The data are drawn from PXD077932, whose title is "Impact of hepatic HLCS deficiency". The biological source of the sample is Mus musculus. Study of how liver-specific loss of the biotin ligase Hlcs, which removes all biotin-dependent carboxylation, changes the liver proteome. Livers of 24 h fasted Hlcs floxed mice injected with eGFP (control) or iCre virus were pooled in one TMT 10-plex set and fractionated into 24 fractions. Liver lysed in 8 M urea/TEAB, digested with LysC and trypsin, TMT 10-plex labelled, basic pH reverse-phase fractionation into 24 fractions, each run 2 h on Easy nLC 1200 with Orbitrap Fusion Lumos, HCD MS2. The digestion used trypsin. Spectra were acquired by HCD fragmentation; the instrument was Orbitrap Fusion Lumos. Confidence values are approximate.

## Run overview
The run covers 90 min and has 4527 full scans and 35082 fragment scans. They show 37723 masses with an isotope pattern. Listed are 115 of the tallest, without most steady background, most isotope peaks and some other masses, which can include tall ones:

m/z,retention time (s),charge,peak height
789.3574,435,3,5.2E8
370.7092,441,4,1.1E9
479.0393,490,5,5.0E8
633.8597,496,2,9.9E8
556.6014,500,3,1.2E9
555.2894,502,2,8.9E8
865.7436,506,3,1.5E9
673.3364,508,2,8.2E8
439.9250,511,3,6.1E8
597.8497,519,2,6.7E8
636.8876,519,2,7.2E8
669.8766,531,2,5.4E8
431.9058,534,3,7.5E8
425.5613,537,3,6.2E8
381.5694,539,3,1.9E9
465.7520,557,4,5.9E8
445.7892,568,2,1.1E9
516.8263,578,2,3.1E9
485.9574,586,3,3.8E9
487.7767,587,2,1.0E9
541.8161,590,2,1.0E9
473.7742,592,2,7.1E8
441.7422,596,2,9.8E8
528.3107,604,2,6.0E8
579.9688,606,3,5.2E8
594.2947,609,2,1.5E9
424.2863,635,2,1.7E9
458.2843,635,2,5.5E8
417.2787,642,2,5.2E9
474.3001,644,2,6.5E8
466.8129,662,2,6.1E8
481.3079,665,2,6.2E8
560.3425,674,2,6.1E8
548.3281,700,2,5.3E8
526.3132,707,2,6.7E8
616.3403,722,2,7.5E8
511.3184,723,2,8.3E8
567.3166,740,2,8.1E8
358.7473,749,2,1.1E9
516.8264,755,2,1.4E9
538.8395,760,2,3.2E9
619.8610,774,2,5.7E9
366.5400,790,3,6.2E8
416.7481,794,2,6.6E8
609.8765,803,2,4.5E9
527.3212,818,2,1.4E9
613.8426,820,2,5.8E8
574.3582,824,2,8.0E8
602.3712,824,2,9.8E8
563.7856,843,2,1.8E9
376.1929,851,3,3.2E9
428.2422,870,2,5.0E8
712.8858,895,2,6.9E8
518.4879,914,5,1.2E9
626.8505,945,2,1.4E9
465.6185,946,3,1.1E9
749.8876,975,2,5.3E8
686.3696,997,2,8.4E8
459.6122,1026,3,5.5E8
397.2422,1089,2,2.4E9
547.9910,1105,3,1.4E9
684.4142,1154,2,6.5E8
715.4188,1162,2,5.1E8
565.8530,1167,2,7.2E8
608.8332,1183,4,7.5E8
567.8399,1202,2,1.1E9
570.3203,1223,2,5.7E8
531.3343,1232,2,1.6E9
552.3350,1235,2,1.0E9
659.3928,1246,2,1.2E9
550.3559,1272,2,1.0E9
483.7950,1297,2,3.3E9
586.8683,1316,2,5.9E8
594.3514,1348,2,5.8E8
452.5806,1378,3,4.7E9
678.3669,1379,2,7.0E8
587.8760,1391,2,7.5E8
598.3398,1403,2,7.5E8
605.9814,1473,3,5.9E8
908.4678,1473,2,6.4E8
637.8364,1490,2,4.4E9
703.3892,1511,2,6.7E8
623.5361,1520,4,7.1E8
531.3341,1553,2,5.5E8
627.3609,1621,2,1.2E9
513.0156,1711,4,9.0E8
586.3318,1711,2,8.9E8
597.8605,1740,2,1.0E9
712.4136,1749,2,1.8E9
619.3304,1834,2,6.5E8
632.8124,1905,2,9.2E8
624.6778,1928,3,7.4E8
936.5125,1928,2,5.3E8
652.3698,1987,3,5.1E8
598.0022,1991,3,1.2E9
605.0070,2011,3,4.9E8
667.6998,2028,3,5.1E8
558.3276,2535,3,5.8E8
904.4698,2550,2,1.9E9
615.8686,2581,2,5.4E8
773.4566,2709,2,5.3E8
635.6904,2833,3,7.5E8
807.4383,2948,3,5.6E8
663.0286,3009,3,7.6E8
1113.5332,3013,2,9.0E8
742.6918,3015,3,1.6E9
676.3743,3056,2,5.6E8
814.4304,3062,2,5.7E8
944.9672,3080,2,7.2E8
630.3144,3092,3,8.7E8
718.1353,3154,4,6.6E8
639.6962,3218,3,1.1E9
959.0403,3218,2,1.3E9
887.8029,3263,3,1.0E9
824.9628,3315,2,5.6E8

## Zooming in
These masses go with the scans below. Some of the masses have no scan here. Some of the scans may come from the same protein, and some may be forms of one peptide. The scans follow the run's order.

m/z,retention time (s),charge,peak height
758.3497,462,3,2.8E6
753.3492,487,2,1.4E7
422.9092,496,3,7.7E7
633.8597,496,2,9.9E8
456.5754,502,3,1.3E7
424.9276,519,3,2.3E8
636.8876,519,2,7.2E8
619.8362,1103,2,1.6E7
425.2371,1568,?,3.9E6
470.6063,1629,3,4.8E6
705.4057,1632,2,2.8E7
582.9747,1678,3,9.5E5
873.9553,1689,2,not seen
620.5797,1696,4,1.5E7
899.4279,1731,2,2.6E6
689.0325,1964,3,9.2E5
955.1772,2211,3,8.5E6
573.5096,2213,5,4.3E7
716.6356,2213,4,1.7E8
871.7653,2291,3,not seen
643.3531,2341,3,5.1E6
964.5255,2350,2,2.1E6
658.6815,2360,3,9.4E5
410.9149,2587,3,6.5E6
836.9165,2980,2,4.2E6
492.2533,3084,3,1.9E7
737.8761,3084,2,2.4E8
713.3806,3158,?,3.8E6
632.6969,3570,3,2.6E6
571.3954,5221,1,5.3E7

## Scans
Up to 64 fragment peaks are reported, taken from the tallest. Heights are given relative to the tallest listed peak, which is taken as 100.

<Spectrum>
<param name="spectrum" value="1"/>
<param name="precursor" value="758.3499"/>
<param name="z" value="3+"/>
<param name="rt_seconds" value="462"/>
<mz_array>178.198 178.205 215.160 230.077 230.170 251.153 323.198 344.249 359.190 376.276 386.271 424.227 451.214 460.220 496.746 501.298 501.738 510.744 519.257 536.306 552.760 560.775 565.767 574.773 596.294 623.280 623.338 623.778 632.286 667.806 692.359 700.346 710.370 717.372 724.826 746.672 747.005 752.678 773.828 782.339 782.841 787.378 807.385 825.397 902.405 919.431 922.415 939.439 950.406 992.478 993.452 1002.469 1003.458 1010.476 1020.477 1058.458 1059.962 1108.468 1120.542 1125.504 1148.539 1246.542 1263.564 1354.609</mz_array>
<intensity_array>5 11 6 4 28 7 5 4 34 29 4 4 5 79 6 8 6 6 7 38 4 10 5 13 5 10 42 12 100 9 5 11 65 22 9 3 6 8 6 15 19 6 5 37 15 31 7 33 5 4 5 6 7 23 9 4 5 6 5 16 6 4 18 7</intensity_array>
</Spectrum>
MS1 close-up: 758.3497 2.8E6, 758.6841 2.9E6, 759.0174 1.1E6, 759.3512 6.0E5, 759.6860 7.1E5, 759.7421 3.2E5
Candidate: (+229.16)-RDTDSDTQDANDSSC(+57.02)K(+229.16)
Estimated confidence: 99%
From: Disks large-associated protein 4 (Dlgap4, B1AZP2)
Labelled peaks: 632.286 b9++, 460.220 b6++, 710.370 y4, 623.338 y3, 536.306 y2, 825.397 y5, 359.190 b4++, 939.439 y6, 919.431 b6, 376.276 y1, 230.170 cleaved tag, 1010.476 y7, 717.372 b4, 782.841 b12++ isotope, 1263.564 b9, 1125.504 y8, 782.339 b12++, 902.405 b6-NH3, 574.773 b8++, 623.778 b9-NH3++, 700.346 b4-NH3, 623.280 b9-H2O++, 667.806 b10++, 724.826 b11++, 1020.477 b7, 752.678 p-NH3+++, 501.298 b2, 922.415 y6-NH3, 1003.458 b7-NH3, 251.153 b2++, 1354.609 y10, 1108.468 y8-NH3, 501.738 b7-H2O++, 787.378 b5-NH3, 773.828 b12-NH3++, 1148.539 b8, 510.744 b7++, 1002.469 b7-H2O, 451.214 b6-H2O++, 565.767 b8-H2O++, 807.385 y5-H2O, 993.452 y7-NH3, 1120.542 a8, 692.359 y4-H2O, 386.271 b1, 1246.542 b9-NH3, 230.077 int(ND), 992.478 a7

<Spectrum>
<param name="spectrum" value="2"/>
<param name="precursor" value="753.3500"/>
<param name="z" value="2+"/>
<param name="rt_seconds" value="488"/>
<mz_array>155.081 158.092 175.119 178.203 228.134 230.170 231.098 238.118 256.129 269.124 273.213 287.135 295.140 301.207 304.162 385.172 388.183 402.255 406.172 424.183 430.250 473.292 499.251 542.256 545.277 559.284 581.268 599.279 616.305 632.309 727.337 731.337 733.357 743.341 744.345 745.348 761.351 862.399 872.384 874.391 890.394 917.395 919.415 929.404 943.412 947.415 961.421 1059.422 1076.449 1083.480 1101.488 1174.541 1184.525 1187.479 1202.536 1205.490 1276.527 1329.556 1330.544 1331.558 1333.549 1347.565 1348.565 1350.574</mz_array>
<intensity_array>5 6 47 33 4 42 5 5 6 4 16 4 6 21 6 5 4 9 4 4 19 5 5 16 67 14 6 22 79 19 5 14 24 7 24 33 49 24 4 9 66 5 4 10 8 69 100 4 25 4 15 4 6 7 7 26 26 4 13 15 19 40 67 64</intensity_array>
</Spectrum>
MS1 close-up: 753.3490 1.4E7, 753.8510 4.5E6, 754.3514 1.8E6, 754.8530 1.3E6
Candidate: (+229.16)-AEDSEEGPGTER
Estimated confidence: 99%
From: Protein phosphatase 1 regulatory subunit 3G (Ppp1r3g, Q9CW07)
Labelled peaks: 961.421 y9, 616.305 y6, 947.415 b7, 545.277 b3, 890.394 b6, 761.351 b5, 175.119 y1, 230.170 cleaved tag, 745.348 y7, 1205.490 y11, 1076.449 y10, 862.399 a6, 744.345 p-H2O++, 733.357 a5, 599.279 y6-NH3, 301.207 b1, 632.309 b4, 430.250 b2, 542.256 y5-NH3, 273.213 a1, 1101.488 b9, 559.284 y5, 929.404 b7-H2O, 402.255 a2, 874.391 y8, 943.412 y9-H2O, 743.341 b5-H2O, 1187.479 y11-H2O, 1202.536 b10, 256.129 int(PGT), 304.162 y2, 1184.525 b10-H2O, 158.092 y1-NH3, 727.337 y7-H2O, 385.172 int(PGTE), 238.118 int(PGT-H2O), 231.098 int(TE), 155.081 int(GP), 1174.541 a10, 287.135 y2-NH3, 1059.422 y10-NH3, 388.183 y3-NH3, 872.384 b6-H2O, 1083.480 b9-H2O, 919.415 a7

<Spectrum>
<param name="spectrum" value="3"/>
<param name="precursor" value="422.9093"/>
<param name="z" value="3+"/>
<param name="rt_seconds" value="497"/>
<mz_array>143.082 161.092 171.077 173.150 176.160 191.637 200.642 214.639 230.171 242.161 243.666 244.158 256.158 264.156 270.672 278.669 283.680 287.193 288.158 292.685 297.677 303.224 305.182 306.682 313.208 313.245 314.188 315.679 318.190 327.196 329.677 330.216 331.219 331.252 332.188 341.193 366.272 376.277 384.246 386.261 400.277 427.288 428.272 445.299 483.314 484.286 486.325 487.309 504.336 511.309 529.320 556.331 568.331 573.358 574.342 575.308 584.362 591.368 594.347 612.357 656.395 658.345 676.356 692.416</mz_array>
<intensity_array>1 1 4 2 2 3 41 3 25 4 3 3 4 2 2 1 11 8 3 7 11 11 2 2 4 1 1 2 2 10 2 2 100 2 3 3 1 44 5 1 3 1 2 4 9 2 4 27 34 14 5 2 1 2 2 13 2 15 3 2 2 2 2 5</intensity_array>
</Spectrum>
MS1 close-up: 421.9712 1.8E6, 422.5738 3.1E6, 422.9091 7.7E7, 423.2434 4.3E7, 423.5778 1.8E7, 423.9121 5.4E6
Candidate: (+229.16)-TPM(+15.99)TSQK(+229.16)
Estimated confidence: 99%
From: Hydroxyacyl-coenzyme A dehydrogenase, mitochondrial (Hadh, Q61425)
Labelled peaks: 331.219 b1, 376.277 y1, 504.336 y2, 487.309 y2-NH3, 230.171 cleaved tag, 591.368 y3, 511.309 b3-CH4SO, 575.308 b3, 303.224 a1, 692.416 y4, 486.325 y2-H2O, 244.158 y2-NH3++, 400.277 a2, 658.345 b4-H2O, 574.342 y3-NH3, 428.272 b2, 573.358 y3-H2O, 612.357 b4-CH4SO, 676.356 b4

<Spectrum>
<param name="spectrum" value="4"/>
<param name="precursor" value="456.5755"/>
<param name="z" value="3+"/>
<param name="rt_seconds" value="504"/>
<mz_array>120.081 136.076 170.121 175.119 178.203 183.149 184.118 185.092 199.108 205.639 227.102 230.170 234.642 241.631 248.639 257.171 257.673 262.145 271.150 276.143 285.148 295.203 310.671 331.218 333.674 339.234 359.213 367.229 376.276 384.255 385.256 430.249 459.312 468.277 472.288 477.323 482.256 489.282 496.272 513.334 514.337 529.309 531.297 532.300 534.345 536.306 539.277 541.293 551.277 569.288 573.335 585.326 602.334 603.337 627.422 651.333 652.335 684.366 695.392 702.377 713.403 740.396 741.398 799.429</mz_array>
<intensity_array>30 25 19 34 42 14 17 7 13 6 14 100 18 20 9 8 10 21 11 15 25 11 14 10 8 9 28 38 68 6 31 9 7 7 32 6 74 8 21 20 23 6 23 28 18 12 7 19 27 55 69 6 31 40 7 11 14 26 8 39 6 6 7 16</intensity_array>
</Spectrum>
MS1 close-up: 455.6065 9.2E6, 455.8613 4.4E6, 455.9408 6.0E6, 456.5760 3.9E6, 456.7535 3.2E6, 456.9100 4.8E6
Candidate: (+229.16)-HDSPETSPIR
Estimated confidence: 99%
From: Carboxylic ester hydrolase (Ces2g, E9PV38)
Labelled peaks: 230.170 cleaved tag, 482.256 b2, 573.335 y5, 569.288 b3, 702.377 y6, 367.229 b1, 175.119 y1, 472.288 y4, 385.256 y3, 551.277 b3-H2O, 684.366 y6-H2O, 285.148 b3++, 241.631 b2++, 541.293 a3, 184.118 b1++, 799.429 y7, 276.143 b3-H2O++, 227.102 int(PE), 199.108 int(PE-CO), 339.234 a1, 333.674 b4++, 185.092 int(SP)

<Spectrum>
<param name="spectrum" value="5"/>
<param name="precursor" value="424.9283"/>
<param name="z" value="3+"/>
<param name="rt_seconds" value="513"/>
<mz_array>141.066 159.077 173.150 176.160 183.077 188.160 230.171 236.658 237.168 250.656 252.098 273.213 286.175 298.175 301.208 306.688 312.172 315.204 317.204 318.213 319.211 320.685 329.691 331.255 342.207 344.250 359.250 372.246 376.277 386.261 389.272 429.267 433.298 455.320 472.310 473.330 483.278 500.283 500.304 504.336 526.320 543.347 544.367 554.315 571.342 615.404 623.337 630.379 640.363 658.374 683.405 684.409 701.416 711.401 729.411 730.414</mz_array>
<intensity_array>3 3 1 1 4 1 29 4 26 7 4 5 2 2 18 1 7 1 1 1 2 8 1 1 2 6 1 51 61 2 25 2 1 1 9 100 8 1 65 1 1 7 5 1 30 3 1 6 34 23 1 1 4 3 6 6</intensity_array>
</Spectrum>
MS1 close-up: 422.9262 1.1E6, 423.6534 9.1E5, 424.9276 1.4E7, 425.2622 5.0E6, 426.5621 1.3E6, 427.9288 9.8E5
Candidate: (+229.16)-AAQASAAPK(+229.16)
Estimated confidence: 99%
From: ATP synthase F(1) complex catalytic subunit beta, mitochondrial (Atp5f1b, P56480)
Labelled peaks: 473.330 y2, 500.304 b3, 376.277 y1, 372.246 b2, 640.363 b5-H2O, 571.342 b4, 230.171 cleaved tag, 237.168 y2++, 658.374 b5, 301.208 b1, 472.310 a3, 483.278 b3-NH3, 543.347 a4, 729.411 b6, 344.250 a2, 630.379 a5, 273.213 a1, 544.367 y3, 701.416 a6, 711.401 b6-H2O, 141.066 int(AS-H2O), 615.404 y4, 159.077 int(AS), 554.315 b4-NH3, 455.320 y2-H2O, 359.250 y1-NH3

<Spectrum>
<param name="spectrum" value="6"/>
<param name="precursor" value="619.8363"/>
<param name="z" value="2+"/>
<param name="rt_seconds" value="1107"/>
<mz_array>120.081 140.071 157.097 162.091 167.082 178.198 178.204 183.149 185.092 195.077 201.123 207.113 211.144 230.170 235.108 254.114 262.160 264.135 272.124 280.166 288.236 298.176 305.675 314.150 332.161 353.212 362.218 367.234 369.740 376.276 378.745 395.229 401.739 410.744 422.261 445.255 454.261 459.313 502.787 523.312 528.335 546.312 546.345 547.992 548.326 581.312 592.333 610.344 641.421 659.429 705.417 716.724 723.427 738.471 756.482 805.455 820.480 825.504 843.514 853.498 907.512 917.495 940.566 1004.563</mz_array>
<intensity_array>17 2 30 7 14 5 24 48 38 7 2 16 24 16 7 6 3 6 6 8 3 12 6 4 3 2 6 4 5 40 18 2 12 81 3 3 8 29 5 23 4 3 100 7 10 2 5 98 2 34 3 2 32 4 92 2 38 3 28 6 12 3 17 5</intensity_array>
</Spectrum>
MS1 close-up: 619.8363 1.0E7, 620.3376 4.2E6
Candidate: FSPSPLSM(+15.99)K(+229.16)
Estimated confidence: 99%
From: [Pyruvate dehydrogenase (acetyl-transferring)] kinase isozyme 2, mitochondrial (Pdk2, Q9JK42) (or a close relative)
Labelled peaks: 546.345 y3-CH4SO, 610.344 y3, 756.482 y5-CH4SO, 410.744 y5++, 376.276 y1, 820.480 y5, 659.429 y4-CH4SO, 723.427 y4, 459.313 y2-CH4SO, 843.514 y6-CH4SO, 523.312 y2, 378.745 y5-CH4SO++, 120.081 immonium F, 940.566 y7-CH4SO, 230.170 cleaved tag, 207.113 a2, 298.176 int(SPL), 401.739 y5-H2O++, 907.512 y6, 454.261 y6++, 280.166 int(SPL-H2O), 235.108 b2, 254.114 int(SPS-H2O), 272.124 int(SPS), 362.218 y4++, 1004.563 y7, 592.333 y3-H2O, 502.787 y7++, 314.150 b3-H2O, 422.261 y6-CH4SO++, 445.255 y6-H2O++, 332.161 b3, 705.417 y4-H2O, 395.229 int(PSPL), 353.212 y4-H2O++

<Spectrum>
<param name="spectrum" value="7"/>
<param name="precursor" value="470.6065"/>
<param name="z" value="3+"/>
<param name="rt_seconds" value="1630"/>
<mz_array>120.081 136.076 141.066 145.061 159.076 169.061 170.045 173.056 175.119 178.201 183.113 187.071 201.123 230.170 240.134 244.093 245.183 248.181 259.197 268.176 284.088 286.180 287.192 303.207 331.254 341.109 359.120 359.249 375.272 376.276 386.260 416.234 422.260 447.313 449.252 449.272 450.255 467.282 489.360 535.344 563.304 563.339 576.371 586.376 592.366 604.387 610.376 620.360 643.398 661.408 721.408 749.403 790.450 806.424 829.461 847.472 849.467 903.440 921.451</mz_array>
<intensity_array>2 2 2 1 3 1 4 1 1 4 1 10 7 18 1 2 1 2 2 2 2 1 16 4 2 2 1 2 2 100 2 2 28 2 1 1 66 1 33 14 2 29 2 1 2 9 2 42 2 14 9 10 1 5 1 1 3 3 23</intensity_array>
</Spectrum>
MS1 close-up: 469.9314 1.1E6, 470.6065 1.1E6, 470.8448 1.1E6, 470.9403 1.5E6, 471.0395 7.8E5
Candidate: (+229.16)-GYIGEGDIK(+229.16)
Estimated confidence: 99%
From: Acyl-coenzyme A thioesterase 8 (Acot8, P58137)
Labelled peaks: 376.276 y1, 450.255 b2, 620.360 b4, 489.360 y2, 563.339 b3, 422.260 a2, 921.451 b7, 230.170 cleaved tag, 287.192 b1, 535.344 a3, 661.408 y4, 749.403 b5, 187.071 int(GE), 721.408 a5, 604.387 y3, 806.424 b6, 159.076 int(GE-CO), 903.440 b7-H2O, 359.249 y1-NH3, 259.197 a1, 136.076 immonium Y, 592.366 a4, 643.398 y4-H2O, 244.093 int(GEG), 359.120 int(GEGD), 847.472 y6, 173.056 int(GD), 169.061 int(GE-H2O), 245.183 y2++, 829.461 y6-H2O, 586.376 y3-H2O, 790.450 y5, 145.061 int(GD-CO)

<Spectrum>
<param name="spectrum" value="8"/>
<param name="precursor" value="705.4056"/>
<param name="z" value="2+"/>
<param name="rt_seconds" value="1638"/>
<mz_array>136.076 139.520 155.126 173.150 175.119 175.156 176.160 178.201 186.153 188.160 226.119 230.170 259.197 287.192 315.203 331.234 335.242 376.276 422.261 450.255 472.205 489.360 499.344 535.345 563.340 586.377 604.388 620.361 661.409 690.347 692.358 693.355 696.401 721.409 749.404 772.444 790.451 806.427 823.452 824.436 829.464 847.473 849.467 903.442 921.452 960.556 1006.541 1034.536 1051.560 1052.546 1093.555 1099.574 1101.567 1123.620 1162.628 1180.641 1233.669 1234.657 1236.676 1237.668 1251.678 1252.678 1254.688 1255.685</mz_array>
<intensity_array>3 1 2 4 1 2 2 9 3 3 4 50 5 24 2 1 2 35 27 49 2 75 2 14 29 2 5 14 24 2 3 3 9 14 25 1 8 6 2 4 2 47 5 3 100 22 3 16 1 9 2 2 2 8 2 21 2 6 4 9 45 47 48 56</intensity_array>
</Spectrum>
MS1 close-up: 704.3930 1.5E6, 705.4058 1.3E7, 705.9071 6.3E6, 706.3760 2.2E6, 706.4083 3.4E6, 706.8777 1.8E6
Same neutral mass as scan 7, at another charge and at about the same time. Shared peaks include that scan's b6, b7, y1, y2, y3, y4, y5 and y6.
Candidate: (+229.16)-GYIGEGDIK(+229.16)
Estimated confidence: 99%
From: Acyl-coenzyme A thioesterase 8 (Acot8, P58137)
Labelled peaks: 921.452 b7, 489.360 y2, 230.170 cleaved tag, 450.255 b2, 847.473 y6, 376.276 y1, 563.340 b3, 422.261 a2, 749.404 b5, 287.192 b1, 661.409 y4, 960.556 y7, 1034.536 b8, 535.345 a3, 620.361 b4, 721.409 a5, 696.401 p-H2O++, 1123.620 y8, 790.451 y5, 806.427 b6, 259.197 a1, 604.388 y3, 903.442 b7-H2O, 136.076 immonium Y, 1006.541 a8, 829.464 y6-H2O, 586.377 y3-H2O, 772.444 y5-H2O

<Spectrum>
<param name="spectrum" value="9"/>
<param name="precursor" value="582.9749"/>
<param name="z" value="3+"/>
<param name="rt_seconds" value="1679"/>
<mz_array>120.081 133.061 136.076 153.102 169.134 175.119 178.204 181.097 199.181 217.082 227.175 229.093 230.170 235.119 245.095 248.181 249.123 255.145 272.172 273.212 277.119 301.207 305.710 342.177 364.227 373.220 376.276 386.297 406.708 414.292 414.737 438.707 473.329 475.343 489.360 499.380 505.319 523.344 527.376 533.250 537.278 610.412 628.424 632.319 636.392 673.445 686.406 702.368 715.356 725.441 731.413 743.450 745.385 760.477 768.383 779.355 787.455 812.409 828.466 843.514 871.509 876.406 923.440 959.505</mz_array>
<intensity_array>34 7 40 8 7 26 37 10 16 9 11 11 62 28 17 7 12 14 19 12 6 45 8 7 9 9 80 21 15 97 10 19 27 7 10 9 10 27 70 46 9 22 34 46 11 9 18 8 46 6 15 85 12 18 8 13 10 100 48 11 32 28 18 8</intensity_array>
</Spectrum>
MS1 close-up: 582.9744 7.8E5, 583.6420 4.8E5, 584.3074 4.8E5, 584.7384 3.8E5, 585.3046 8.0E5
Candidate: (+229.16)-AILTDQPM(+15.99)VC(+57.02)TPR
Estimated confidence: 99%
From: Retinol dehydrogenase 10 (Rdh10, Q8VCH7)
Labelled peaks: 812.409 y7-CH4SO, 414.292 b2, 743.450 b5, 527.376 b3, 230.170 cleaved tag, 632.319 y5, 533.250 y4, 715.356 y6-CH4SO, 301.207 b1, 628.424 b4, 871.509 b6, 876.406 y7, 175.119 y1, 610.412 b4-H2O, 386.297 a2, 272.172 y2, 438.707 y7++, 245.095 int(PM(+15.99)), 199.181 int(IL-CO), 406.708 y7-CH4SO++, 255.145 y2-NH3, 779.355 y6, 273.212 a1, 843.514 a6, 227.175 int(IL), 373.220 y3, 499.380 a3, 217.082 int(TD), 725.441 b5-H2O

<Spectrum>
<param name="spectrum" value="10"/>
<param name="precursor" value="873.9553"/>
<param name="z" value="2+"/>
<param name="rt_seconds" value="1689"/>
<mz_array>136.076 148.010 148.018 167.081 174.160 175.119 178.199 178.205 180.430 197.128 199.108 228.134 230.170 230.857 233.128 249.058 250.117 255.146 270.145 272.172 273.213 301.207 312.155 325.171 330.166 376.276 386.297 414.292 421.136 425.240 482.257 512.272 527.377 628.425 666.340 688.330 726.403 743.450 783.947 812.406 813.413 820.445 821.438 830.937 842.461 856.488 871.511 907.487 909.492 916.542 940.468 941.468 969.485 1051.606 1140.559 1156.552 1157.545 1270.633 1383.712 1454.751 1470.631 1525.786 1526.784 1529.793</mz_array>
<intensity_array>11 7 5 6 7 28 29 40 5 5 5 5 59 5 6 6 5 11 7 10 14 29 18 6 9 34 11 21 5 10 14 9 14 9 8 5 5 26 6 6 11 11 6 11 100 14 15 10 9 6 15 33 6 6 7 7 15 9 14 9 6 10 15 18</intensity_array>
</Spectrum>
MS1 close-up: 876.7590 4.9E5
The same neutral mass as scan 9, in a different charge state and at about the same time. Shared peaks include that scan's b1, b2, b3, b4, b5, b6, y1 and y2.
Candidate: (+229.16)-AILTDQPM(+15.99)VC(+57.02)TPR
Estimated confidence: 99%
From: Retinol dehydrogenase 10 (Rdh10, Q8VCH7)
Labelled peaks: 230.170 cleaved tag, 301.207 b1, 175.119 y1, 743.450 b5, 414.292 b2, 312.155 int(LTD-H2O), 871.511 b6, 940.468 y8-CH4SO, 273.213 a1, 527.377 b3, 255.146 y2-NH3, 386.297 a2, 272.172 y2, 330.166 int(LTD), 628.425 b4, 812.406 y7-CH4SO, 1051.606 b8-CH4SO

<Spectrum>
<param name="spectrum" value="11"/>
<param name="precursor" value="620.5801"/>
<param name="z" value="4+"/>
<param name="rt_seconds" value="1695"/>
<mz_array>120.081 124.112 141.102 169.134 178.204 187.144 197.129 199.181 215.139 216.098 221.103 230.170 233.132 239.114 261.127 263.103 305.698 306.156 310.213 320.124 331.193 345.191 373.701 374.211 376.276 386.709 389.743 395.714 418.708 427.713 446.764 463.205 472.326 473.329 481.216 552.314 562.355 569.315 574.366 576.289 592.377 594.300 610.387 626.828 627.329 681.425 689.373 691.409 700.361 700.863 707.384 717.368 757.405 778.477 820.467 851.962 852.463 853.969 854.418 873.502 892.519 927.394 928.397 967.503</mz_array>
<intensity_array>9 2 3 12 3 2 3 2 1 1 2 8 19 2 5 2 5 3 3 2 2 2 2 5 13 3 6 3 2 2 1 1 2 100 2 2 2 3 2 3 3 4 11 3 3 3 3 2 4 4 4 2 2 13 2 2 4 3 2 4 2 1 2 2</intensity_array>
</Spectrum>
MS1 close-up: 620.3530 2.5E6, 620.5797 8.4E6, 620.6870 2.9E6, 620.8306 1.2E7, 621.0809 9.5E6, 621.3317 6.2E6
Candidate: M(+15.99)LINQHTLIFDGSTNPAHPK(+229.16)
Estimated confidence: 99%
From: [Pyruvate dehydrogenase (acetyl-transferring)] kinase isozyme 2, mitochondrial (Pdk2, Q9JK42)
Labelled peaks: 473.329 y2, 233.132 a2, 778.477 y5, 376.276 y1, 610.387 y3, 120.081 immonium F, 230.170 cleaved tag, 389.743 y5++, 305.698 y3++, 261.127 b2, 374.211 b3, 700.863 b12++ isotope, 700.361 b12++, 689.373 b6-CH4SO, 569.315 y9++, 627.329 y10++ isotope, 310.213 b3-CH4SO, 626.828 y10++, 306.156 int(PAH), 592.377 y3-H2O, 681.425 y4, 197.129 b2-CH4SO, 854.418 b7, 481.216 int(NQHT), 967.503 b8, 239.114 int(HT), 427.713 b7++, 263.103 int(FD), 892.519 y6, 187.144 int(TL-CO), 552.314 b5-CH4SO, 320.124 int(FDG), 221.103 int(HT-H2O), 418.708 b7-H2O++, 215.139 int(TL), 446.764 y6++, 216.098 int(TN)

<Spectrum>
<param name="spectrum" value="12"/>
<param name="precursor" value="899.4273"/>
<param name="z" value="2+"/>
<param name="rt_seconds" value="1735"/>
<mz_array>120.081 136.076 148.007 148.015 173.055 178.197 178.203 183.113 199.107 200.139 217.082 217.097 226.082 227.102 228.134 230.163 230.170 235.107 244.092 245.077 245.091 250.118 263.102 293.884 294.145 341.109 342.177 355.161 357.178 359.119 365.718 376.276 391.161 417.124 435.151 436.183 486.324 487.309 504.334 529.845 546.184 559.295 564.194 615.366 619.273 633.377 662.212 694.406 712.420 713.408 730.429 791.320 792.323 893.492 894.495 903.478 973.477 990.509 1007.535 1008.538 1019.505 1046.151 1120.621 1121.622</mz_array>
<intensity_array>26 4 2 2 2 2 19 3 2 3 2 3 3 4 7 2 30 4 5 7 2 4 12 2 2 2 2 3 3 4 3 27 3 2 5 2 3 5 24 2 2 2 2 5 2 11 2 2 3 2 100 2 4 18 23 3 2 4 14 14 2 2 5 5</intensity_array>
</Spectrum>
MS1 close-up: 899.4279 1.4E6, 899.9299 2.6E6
Candidate: GDFDENLNYPEQK(+229.16)
Estimated confidence: 99%
From: Vacuolar protein sorting-associated protein 29 (Vps29, Q9QZ88)
Labelled peaks: 730.429 y4, 230.170 cleaved tag, 376.276 y1, 120.081 immonium F, 504.334 y2, 893.492 y5, 1008.538 y6 isotope, 1007.535 y6, 263.102 int(DF), 633.377 y3, 245.077 int(DE), 228.134 int(NL), 1121.622 y7 isotope, 244.092 int(EN), 435.151 b4, 615.366 y3-H2O, 487.309 y2-NH3, 1120.621 y7, 235.107 int(DF-CO), 990.509 y6-NH3, 227.102 int(PE), 359.119 int(DEN), 136.076 immonium Y, 486.324 y2-H2O, 712.420 y4-H2O, 355.161 int(PEQ), 226.082 int(EN-H2O), 200.139 int(NL-CO), 357.178 int(ENL), 791.320 b7, 564.194 b5, 342.177 int(NLN), 546.184 b5-H2O, 713.408 y4-NH3, 173.055 b2, 217.082 int(DE-CO), 341.109 int(DEN-H2O), 199.107 int(PE-CO)

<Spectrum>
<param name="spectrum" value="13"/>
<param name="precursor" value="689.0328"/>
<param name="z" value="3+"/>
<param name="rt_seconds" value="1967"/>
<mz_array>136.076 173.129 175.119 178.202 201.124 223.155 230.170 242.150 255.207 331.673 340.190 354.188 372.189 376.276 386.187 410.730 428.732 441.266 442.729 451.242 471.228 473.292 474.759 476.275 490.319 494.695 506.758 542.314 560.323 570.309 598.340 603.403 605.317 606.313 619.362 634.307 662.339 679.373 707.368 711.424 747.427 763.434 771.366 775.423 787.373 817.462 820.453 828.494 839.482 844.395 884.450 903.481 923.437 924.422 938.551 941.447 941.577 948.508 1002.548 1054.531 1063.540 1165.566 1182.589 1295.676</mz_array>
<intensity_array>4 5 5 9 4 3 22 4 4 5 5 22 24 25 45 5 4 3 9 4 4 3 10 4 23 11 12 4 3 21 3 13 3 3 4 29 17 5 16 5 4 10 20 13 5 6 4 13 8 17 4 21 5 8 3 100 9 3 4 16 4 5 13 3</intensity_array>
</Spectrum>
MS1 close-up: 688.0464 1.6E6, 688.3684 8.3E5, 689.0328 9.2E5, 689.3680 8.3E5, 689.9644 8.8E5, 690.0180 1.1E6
Candidate: (+229.16)-VM(+15.99)EGLQVGNEC(+57.02)LNK(+229.16)
Estimated confidence: 99%
From: Charged multivesicular body protein 6 (Chmp6, P0C0A3)
Labelled peaks: 376.276 y1, 490.319 y2, 230.170 cleaved tag, 903.481 b6, 662.339 b4, 603.403 y3, 775.423 b5, 763.434 y4, 839.482 b6-CH4SO, 711.424 b5-CH4SO, 747.427 a5, 476.275 b2, 1063.540 y7, 1002.548 b7, 598.340 b4-CH4SO, 938.551 b7-CH4SO, 473.292 y2-NH3, 605.317 b3

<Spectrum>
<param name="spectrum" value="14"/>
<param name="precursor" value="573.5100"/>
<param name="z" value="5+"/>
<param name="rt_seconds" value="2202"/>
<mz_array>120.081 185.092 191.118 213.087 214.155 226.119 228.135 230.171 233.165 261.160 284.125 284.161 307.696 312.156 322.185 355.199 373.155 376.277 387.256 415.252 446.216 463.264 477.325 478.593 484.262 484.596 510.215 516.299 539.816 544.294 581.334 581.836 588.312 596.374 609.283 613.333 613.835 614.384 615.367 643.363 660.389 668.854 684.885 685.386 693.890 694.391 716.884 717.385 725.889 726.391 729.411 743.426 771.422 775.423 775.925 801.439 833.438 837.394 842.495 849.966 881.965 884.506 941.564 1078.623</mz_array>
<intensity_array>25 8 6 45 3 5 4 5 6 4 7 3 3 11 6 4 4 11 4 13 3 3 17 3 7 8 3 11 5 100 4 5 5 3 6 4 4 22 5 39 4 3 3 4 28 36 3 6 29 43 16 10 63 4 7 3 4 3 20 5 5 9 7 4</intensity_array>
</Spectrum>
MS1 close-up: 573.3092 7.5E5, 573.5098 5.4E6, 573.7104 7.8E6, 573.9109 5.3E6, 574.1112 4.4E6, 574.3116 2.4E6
Candidate: (+229.16)-GGAEVQIFAPDVPQM(+15.99)HVIDHTK(+229.16)
Estimated confidence: 99%
From: Glutamine amidotransferase-like class 1 domain-containing protein 3, mitochondrial (Gatd3, Q9D172)
Labelled peaks: 544.294 b4, 771.422 b6, 213.087 int(PD), 726.391 y10++ isotope, 643.363 b5, 694.391 y10-CH4SO++ isotope, 725.889 y10++, 693.890 y10-CH4SO++, 120.081 immonium F, 614.384 y3, 842.495 y5, 477.325 y2, 729.411 y4, 415.252 b3, 312.156 int(PDV), 516.299 a4, 376.277 y1, 743.426 a6, 884.506 b7, 484.596 y10+++ isotope, 185.092 int(PD-CO), 284.125 int(APD), 941.564 y6, 775.925 y11++ isotope, 484.262 y10+++, 233.165 int(IF-CO), 609.283 int(PQM(+15.99)HV), 717.385 y10-H2O++ isotope, 230.171 cleaved tag, 226.119 int(PQ), 615.367 a5, 539.816 y7++, 581.836 y8-CH4SO++ isotope, 261.160 int(IF), 1078.623 y7, 775.423 y11++, 373.155 int(PQM(+15.99)), 613.835 y8++ isotope, 581.334 y8-CH4SO++, 228.135 int(VQ), 387.256 a3, 613.333 y8++, 716.884 y10-H2O++, 510.215 int(PQM(+15.99)H), 596.374 y3-H2O, 307.696 y3++, 668.854 y9-NH3++

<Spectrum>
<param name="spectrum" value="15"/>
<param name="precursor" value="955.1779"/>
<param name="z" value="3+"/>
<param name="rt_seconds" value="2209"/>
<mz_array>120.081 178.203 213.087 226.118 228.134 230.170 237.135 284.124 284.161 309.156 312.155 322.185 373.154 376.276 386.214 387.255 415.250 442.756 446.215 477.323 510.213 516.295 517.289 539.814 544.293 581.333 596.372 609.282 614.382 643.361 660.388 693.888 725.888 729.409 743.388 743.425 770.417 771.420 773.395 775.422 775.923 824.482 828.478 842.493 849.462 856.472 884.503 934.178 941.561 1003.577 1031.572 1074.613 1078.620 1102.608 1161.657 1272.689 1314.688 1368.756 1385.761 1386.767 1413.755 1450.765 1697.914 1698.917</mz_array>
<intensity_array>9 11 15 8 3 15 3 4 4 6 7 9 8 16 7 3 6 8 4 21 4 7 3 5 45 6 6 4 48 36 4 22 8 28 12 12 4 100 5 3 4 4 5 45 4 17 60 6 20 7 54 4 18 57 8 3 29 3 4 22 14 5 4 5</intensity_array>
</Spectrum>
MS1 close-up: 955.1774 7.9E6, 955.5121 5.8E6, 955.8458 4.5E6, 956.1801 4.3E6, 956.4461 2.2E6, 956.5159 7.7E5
The same neutral mass as scan 14, at another charge and at about the same time. Recurring here: that scan's y3, y4, y5, y6, y7, y7++, y10++ and y11++.
Candidate: (+229.16)-GGAEVQIFAPDVPQM(+15.99)HVIDHTK(+229.16)
Estimated confidence: 99%
From: Glutamine amidotransferase-like class 1 domain-containing protein 3, mitochondrial (Gatd3, Q9D172)
Labelled peaks: 771.420 b6, 884.503 b7, 1102.608 b9, 1031.572 b8, 614.382 y3, 842.493 y5, 544.293 b4, 643.361 b5, 1314.688 b11, 729.409 y4, 1386.767 y10-CH4SO, 693.888 y10-CH4SO++, 477.323 y2, 941.561 y6, 1078.620 y7, 376.276 y1, 230.170 cleaved tag, 213.087 int(PD), 1413.755 b12, 743.425 a6, 120.081 immonium F, 226.118 int(PQ), 725.888 y10++, 1161.657 y8-CH4SO, 373.154 int(PQM(+15.99)), 1003.577 a8, 516.295 a4, 312.155 int(PDV), 596.372 y3-H2O, 415.250 b3, 1698.917 y13-CH4SO isotope, 539.814 y7++, 1450.765 y10, 824.482 y5-H2O, 284.124 int(APD), 1697.914 y13-CH4SO, 609.282 int(PQM(+15.99)HV), 1074.613 a9, 775.923 y11++ isotope, 1385.761 a12, 510.213 int(PQM(+15.99)H), 775.422 y11++, 237.135 int(HV), 387.255 a3, 228.134 int(VQ)

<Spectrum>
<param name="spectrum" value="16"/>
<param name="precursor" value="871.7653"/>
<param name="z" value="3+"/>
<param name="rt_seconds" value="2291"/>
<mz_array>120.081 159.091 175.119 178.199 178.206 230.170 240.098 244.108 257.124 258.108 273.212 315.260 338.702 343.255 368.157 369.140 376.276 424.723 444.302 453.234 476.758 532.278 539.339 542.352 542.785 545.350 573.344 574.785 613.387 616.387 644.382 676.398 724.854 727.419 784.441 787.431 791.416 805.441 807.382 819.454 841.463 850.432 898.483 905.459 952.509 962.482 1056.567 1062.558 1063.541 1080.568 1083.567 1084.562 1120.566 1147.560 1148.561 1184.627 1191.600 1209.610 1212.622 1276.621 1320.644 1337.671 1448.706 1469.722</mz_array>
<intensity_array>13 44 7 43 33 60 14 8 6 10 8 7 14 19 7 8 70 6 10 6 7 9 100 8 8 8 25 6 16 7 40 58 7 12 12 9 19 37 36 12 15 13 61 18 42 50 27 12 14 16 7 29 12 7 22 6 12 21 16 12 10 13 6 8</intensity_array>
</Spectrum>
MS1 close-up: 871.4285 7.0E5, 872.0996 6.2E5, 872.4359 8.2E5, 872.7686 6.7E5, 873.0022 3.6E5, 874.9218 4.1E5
Candidate: (+229.16)-LTEAM(+15.99)GGGWQQEQFEHYK(+229.16)
Estimated confidence: 99%
From: Switch-associated protein 70 (Swap70, Q6A028)
Labelled peaks: 539.339 y2, 376.276 y1, 898.483 b8-CH4SO, 230.170 cleaved tag, 676.398 y3, 962.482 b8, 159.091 immonium W, 952.509 y5, 644.382 b4, 805.441 y4, 1084.562 b9-CH4SO, 573.344 b3, 1148.561 b9, 1209.610 y7, 343.255 b1, 791.416 b5, 905.459 b7, 1212.622 b10-CH4SO, 1080.568 y6, 841.463 b7-CH4SO, 240.098 int(QE-H2O), 1063.541 y6-NH3, 338.702 y3++, 120.081 immonium F, 850.432 p-CH4SO+++, 1337.671 y8, 1276.621 b10, 1120.566 a9, 1062.558 y6-H2O, 727.419 b5-CH4SO, 1191.600 y7-H2O, 784.441 b6-CH4SO, 1320.644 y8-NH3, 444.302 b2, 258.108 int(QE), 787.431 y4-H2O, 532.278 y6-NH3++, 1469.722 b12-CH4SO, 244.108 int(GW), 545.350 a3, 315.260 a1, 724.854 y9-NH3++, 616.387 a4, 476.758 y5++, 257.124 int(QQ), 1448.706 y9-NH3

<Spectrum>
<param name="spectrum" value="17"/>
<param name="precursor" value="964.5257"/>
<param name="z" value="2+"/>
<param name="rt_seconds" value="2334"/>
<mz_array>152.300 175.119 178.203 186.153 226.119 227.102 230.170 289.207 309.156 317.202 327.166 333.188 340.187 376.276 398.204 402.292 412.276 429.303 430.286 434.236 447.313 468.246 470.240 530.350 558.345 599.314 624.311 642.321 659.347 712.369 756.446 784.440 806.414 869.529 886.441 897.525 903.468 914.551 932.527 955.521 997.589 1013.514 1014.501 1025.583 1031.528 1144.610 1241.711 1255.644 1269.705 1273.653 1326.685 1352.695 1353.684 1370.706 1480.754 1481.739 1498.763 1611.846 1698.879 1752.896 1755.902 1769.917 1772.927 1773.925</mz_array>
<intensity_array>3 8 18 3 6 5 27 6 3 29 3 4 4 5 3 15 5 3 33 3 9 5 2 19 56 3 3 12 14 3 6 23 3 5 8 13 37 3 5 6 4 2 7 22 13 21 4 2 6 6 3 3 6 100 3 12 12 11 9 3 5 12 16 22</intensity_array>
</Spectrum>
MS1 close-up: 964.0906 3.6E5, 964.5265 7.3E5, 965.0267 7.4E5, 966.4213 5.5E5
Candidate: (+229.16)-SLQPEIQPFPQTASR
Estimated confidence: 99%
From: Histidine-rich glycoprotein (Hrg, Q9ESB3)
Labelled peaks: 1370.706 y12, 558.345 b3, 903.468 y8, 430.286 b2, 317.202 b1, 230.170 cleaved tag, 784.440 b5, 1025.583 b7, 1144.610 y10, 530.350 a3, 402.292 a2, 659.347 y6, 1031.528 y9, 897.525 b6, 1498.763 y13, 642.321 y6-NH3, 1481.739 y13-NH3, 1611.846 y14, 175.119 y1, 886.441 y8-NH3, 1014.501 y9-NH3, 1273.653 y11, 226.119 int(QP), 1353.684 y12-NH3, 756.446 a5, 289.207 a1, 1269.705 b9, 955.521 p-H2O++, 468.246 int(LQPE), 869.529 a6, 412.276 b2-H2O, 227.102 int(PE), 340.187 int(PEI), 997.589 a7, 1241.711 a9, 333.188 y3, 1480.754 y13-H2O, 398.204 int(PQTA), 327.166 int(PQT), 1352.695 y12-H2O, 806.414 y7, 434.236 y4, 309.156 int(PQT-H2O), 712.369 int(PEIQPF), 1255.644 y11-H2O, 470.240 int(QPFP), 1013.514 y9-H2O

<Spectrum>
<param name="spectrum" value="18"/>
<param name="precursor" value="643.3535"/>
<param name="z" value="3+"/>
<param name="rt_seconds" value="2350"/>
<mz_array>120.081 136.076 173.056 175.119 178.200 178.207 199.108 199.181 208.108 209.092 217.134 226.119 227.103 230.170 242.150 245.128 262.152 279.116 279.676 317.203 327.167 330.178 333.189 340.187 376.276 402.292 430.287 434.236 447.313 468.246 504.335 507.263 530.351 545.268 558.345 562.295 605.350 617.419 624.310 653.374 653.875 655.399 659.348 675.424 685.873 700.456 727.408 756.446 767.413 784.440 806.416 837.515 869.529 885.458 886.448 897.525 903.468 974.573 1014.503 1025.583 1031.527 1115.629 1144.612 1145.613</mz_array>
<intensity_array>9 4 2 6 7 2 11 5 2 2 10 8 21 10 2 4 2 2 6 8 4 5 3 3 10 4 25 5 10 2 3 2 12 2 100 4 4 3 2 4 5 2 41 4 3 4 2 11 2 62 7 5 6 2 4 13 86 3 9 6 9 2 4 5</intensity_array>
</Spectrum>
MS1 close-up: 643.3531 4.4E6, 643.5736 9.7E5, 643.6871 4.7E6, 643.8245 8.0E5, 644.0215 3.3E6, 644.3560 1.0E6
Same neutral mass as scan 17, at another charge and at about the same time. Shared peaks include that scan's y1, y3, y4, y6, y7, y8, y9 and y10.
Candidate: (+229.16)-SLQPEIQPFPQTASR
Estimated confidence: 99%
From: Histidine-rich glycoprotein (Hrg, Q9ESB3)
Labelled peaks: 558.345 b3, 903.468 y8, 784.440 b5, 659.348 y6, 430.287 b2, 227.103 int(PE), 897.525 b6, 530.351 a3, 199.108 int(PE-CO), 756.446 a5, 217.134 int(PF-CO), 230.170 cleaved tag, 1014.503 y9-NH3, 1031.527 y9, 120.081 immonium F, 317.203 b1, 226.119 int(QP), 806.416 y7, 1025.583 b7, 869.529 a6, 175.119 y1, 330.178 y6++, 434.236 y4, 1145.613 y10 isotope, 402.292 a2, 327.167 int(PQT), 1144.612 y10, 886.448 y8-NH3, 562.295 y5, 245.128 int(PF), 340.187 int(PEI), 333.189 y3, 242.150 int(LQ), 545.268 y5-NH3, 885.458 y8-H2O, 767.413 b5-NH3, 209.092 int(PE-H2O), 507.263 y9-H2O++, 468.246 int(LQPE), 655.399 b4, 262.152 y2

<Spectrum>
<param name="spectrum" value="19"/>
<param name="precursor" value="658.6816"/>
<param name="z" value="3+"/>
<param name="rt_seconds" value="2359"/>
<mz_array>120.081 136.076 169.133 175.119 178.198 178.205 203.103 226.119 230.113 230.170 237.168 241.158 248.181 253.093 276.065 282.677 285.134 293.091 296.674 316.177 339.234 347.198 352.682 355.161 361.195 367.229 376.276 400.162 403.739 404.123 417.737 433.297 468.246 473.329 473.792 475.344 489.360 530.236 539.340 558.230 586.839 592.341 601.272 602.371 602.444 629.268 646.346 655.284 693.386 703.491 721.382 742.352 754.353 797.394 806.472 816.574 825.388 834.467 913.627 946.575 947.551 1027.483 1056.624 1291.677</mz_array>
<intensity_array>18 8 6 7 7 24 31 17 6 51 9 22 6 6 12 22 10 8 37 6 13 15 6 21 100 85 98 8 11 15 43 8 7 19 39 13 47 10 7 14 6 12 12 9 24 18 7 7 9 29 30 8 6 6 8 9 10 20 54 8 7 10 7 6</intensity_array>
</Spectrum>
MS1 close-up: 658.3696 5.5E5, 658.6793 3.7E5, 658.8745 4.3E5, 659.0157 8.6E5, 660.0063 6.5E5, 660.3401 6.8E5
Candidate: (+229.16)-HPQELLASADFHPVPS
Estimated confidence: 65%
Close rivals: something unlisted - 35%
From: Carboxylic ester hydrolase (Ces2g, E9PV38), if the peptide is right
Labelled peaks: 361.195 b4++, 367.229 b1, 230.170 cleaved tag, 417.737 b5++, 296.674 b3++, 203.103 y2, 721.382 b4, 355.161 int(PQE), 834.467 b5, 120.081 immonium F, 339.234 a1, 592.341 b3, 1027.483 y10, 693.386 a4, 400.162 int(DFH), 806.472 a5, 947.551 b6, 468.246 int(PQEL), 646.346 b10++, 352.682 b4-NH3++, 230.113 int(ASA), 1291.677 b10

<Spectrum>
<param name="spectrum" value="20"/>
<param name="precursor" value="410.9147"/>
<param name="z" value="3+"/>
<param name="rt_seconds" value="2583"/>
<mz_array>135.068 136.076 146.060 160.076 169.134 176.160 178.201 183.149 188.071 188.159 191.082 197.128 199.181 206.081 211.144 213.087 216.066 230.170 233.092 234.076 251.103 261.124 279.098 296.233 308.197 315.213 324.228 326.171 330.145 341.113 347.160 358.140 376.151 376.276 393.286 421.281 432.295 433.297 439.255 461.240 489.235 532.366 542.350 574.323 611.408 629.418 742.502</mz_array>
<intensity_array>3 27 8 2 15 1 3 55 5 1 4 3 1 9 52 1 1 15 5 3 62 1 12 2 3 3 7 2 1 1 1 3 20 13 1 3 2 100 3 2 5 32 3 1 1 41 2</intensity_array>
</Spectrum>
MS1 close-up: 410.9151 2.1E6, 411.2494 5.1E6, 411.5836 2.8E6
Candidate: (+229.16)-AGPM(+15.99)PVGK(+229.16)
Estimated confidence: 55%
Close rivals: something unlisted - 45%
From: Spermatogenesis associated 31 subfamily D, member 1D (Spata31d1d, E9Q5W2), if the peptide is right
Labelled peaks: 433.297 y2, 629.418 y4, 532.366 y3, 230.170 cleaved tag, 376.276 y1, 315.213 y4++, 611.408 y4-H2O

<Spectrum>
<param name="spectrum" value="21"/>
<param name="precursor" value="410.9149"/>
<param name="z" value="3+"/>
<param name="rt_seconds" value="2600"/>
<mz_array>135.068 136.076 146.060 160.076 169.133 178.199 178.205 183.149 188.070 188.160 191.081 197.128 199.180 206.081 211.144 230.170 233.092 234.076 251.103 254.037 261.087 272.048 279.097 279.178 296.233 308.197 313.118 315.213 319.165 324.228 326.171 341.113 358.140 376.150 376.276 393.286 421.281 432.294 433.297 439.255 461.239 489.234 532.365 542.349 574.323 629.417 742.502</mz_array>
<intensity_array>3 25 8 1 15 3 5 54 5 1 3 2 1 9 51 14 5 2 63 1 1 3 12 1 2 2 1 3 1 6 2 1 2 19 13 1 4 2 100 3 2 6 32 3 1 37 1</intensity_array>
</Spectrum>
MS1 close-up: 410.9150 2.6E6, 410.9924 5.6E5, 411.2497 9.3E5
Candidate: (+229.16)-AGPM(+15.99)PVGK(+229.16)
Estimated confidence: 40%
Close rivals: something unlisted - 60%
From: Spermatogenesis associated 31 subfamily D, member 1D (Spata31d1d, E9Q5W2), if the peptide is right
Labelled peaks: 433.297 y2, 629.417 y4, 532.365 y3, 230.170 cleaved tag, 376.276 y1, 315.213 y4++

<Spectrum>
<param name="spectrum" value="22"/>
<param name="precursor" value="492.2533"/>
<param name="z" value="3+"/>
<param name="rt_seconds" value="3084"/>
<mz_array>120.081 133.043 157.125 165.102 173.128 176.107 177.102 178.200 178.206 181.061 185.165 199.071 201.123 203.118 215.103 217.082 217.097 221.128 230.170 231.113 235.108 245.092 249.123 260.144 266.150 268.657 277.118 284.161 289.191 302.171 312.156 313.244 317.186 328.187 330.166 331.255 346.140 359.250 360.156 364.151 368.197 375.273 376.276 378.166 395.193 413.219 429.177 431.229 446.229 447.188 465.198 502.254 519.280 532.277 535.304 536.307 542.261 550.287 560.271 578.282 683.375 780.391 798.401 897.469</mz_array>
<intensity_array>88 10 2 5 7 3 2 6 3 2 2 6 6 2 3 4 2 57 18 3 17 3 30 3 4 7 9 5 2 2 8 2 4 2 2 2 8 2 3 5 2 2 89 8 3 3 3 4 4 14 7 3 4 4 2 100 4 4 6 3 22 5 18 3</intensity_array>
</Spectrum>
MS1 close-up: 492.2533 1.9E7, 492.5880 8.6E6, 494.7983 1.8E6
Candidate: TFESLVDFC(+57.02)K(+229.16)
Estimated confidence: 99%
From: Hydroxyacyl-coenzyme A dehydrogenase, mitochondrial (Hadh, Q61425)
Labelled peaks: 536.307 y2, 376.276 y1, 120.081 immonium F, 221.128 a2, 249.123 b2, 683.375 y3, 230.170 cleaved tag, 798.401 y4, 447.188 b4-H2O, 133.043 immonium C(cam), 277.118 int(FE), 378.166 b3, 346.140 int(FES-H2O), 312.156 int(ESL-H2O), 268.657 y2++, 173.128 int(SL-CO), 465.198 b4, 199.071 int(ES-H2O), 201.123 int(SL), 560.271 b5-H2O, 364.151 int(FES), 780.391 y4-H2O, 550.287 a5, 217.082 int(ES), 519.280 y2-NH3, 215.103 int(VD), 578.282 b5, 897.469 y5, 260.144 y2-NH3++, 360.156 b3-H2O, 231.113 b2-H2O, 330.166 int(ESL), 328.187 int(LVD), 359.250 y1-NH3

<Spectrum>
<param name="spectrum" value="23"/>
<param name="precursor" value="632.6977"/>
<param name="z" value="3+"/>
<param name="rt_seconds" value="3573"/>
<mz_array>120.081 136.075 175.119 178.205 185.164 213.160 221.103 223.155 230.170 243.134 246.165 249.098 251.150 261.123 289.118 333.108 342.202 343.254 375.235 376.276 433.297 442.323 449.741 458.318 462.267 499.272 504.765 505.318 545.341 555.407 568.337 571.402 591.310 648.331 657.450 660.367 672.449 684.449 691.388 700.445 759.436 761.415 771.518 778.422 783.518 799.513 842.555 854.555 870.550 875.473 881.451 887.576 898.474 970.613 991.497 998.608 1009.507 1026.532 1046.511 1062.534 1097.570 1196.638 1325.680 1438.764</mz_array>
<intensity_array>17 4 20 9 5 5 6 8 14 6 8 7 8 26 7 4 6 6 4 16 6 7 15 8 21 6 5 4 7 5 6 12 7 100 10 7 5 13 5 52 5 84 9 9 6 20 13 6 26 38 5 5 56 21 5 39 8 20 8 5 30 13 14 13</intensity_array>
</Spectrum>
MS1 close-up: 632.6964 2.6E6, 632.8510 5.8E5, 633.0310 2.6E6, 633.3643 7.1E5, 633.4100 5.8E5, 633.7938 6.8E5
Candidate: no confident match

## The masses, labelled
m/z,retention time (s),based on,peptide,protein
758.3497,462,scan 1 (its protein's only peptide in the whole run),(+229.16)-RDTDSDTQDANDSSC(+57.02)K(+229.16),Dlgap4 (rests on one peptide)
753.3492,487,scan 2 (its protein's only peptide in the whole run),(+229.16)-AEDSEEGPGTER,Ppp1r3g (rests on one peptide)
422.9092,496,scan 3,(+229.16)-TPM(+15.99)TSQK(+229.16),Hadh
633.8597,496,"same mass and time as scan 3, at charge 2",(+229.16)-TPM(+15.99)TSQK(+229.16),Hadh
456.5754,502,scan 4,(+229.16)-HDSPETSPIR,Ces2g
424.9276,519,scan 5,(+229.16)-AAQASAAPK(+229.16),Atp5f1b
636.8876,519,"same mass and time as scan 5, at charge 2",(+229.16)-AAQASAAPK(+229.16),Atp5f1b
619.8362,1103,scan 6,FSPSPLSM(+15.99)K(+229.16),Pdk2 (or a close relative)
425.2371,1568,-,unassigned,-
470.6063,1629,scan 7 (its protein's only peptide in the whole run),(+229.16)-GYIGEGDIK(+229.16),Acot8 (rests on one peptide)
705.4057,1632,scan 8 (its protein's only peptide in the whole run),(+229.16)-GYIGEGDIK(+229.16),Acot8 (rests on one peptide)
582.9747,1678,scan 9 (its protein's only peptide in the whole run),(+229.16)-AILTDQPM(+15.99)VC(+57.02)TPR,Rdh10 (rests on one peptide)
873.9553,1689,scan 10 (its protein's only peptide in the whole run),(+229.16)-AILTDQPM(+15.99)VC(+57.02)TPR,Rdh10 (rests on one peptide)
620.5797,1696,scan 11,M(+15.99)LINQHTLIFDGSTNPAHPK(+229.16),Pdk2
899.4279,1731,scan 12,GDFDENLNYPEQK(+229.16),Vps29
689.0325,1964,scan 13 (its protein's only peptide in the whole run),(+229.16)-VM(+15.99)EGLQVGNEC(+57.02)LNK(+229.16),Chmp6 (rests on one peptide)
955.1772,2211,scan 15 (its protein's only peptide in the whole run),(+229.16)-GGAEVQIFAPDVPQM(+15.99)HVIDHTK(+229.16),Gatd3 (rests on one peptide)
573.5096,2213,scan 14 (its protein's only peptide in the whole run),(+229.16)-GGAEVQIFAPDVPQM(+15.99)HVIDHTK(+229.16),Gatd3 (rests on one peptide)
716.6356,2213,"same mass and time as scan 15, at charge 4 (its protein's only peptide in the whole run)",(+229.16)-GGAEVQIFAPDVPQM(+15.99)HVIDHTK(+229.16),Gatd3 (rests on one peptide)
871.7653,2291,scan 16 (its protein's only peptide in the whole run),(+229.16)-LTEAM(+15.99)GGGWQQEQFEHYK(+229.16),Swap70 (rests on one peptide)
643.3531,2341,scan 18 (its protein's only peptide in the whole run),(+229.16)-SLQPEIQPFPQTASR,Hrg (rests on one peptide)
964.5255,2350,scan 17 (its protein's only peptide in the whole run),(+229.16)-SLQPEIQPFPQTASR,Hrg (rests on one peptide)
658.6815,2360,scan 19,(+229.16)-HPQELLASADFHPVPS (uncertain),"Ces2g, if the peptide is right"
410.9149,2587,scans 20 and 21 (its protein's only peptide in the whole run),(+229.16)-AGPM(+15.99)PVGK(+229.16) (uncertain),"Spata31d1d, if the peptide is right (rests on one peptide)"
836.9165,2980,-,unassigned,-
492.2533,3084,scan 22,TFESLVDFC(+57.02)K(+229.16),Hadh
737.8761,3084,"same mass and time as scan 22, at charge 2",TFESLVDFC(+57.02)K(+229.16),Hadh
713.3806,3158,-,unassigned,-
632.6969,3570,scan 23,unassigned,-
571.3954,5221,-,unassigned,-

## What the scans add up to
- Scans 3 and 22: 2 peptides of Hydroxyacyl-coenzyme A dehydrogenase, mitochondrial (Hadh, Q61425). These scans cover residues 186-202 of its 314 residues.
- Scans 6 and 11: 2 peptides of [Pyruvate dehydrogenase (acetyl-transferring)] kinase isozyme 2, mitochondrial (Pdk2, Q9JK42). These scans cover residues 26-34 and 167-186 of its 407 residues. 1 of the peptides could also come from a close relative.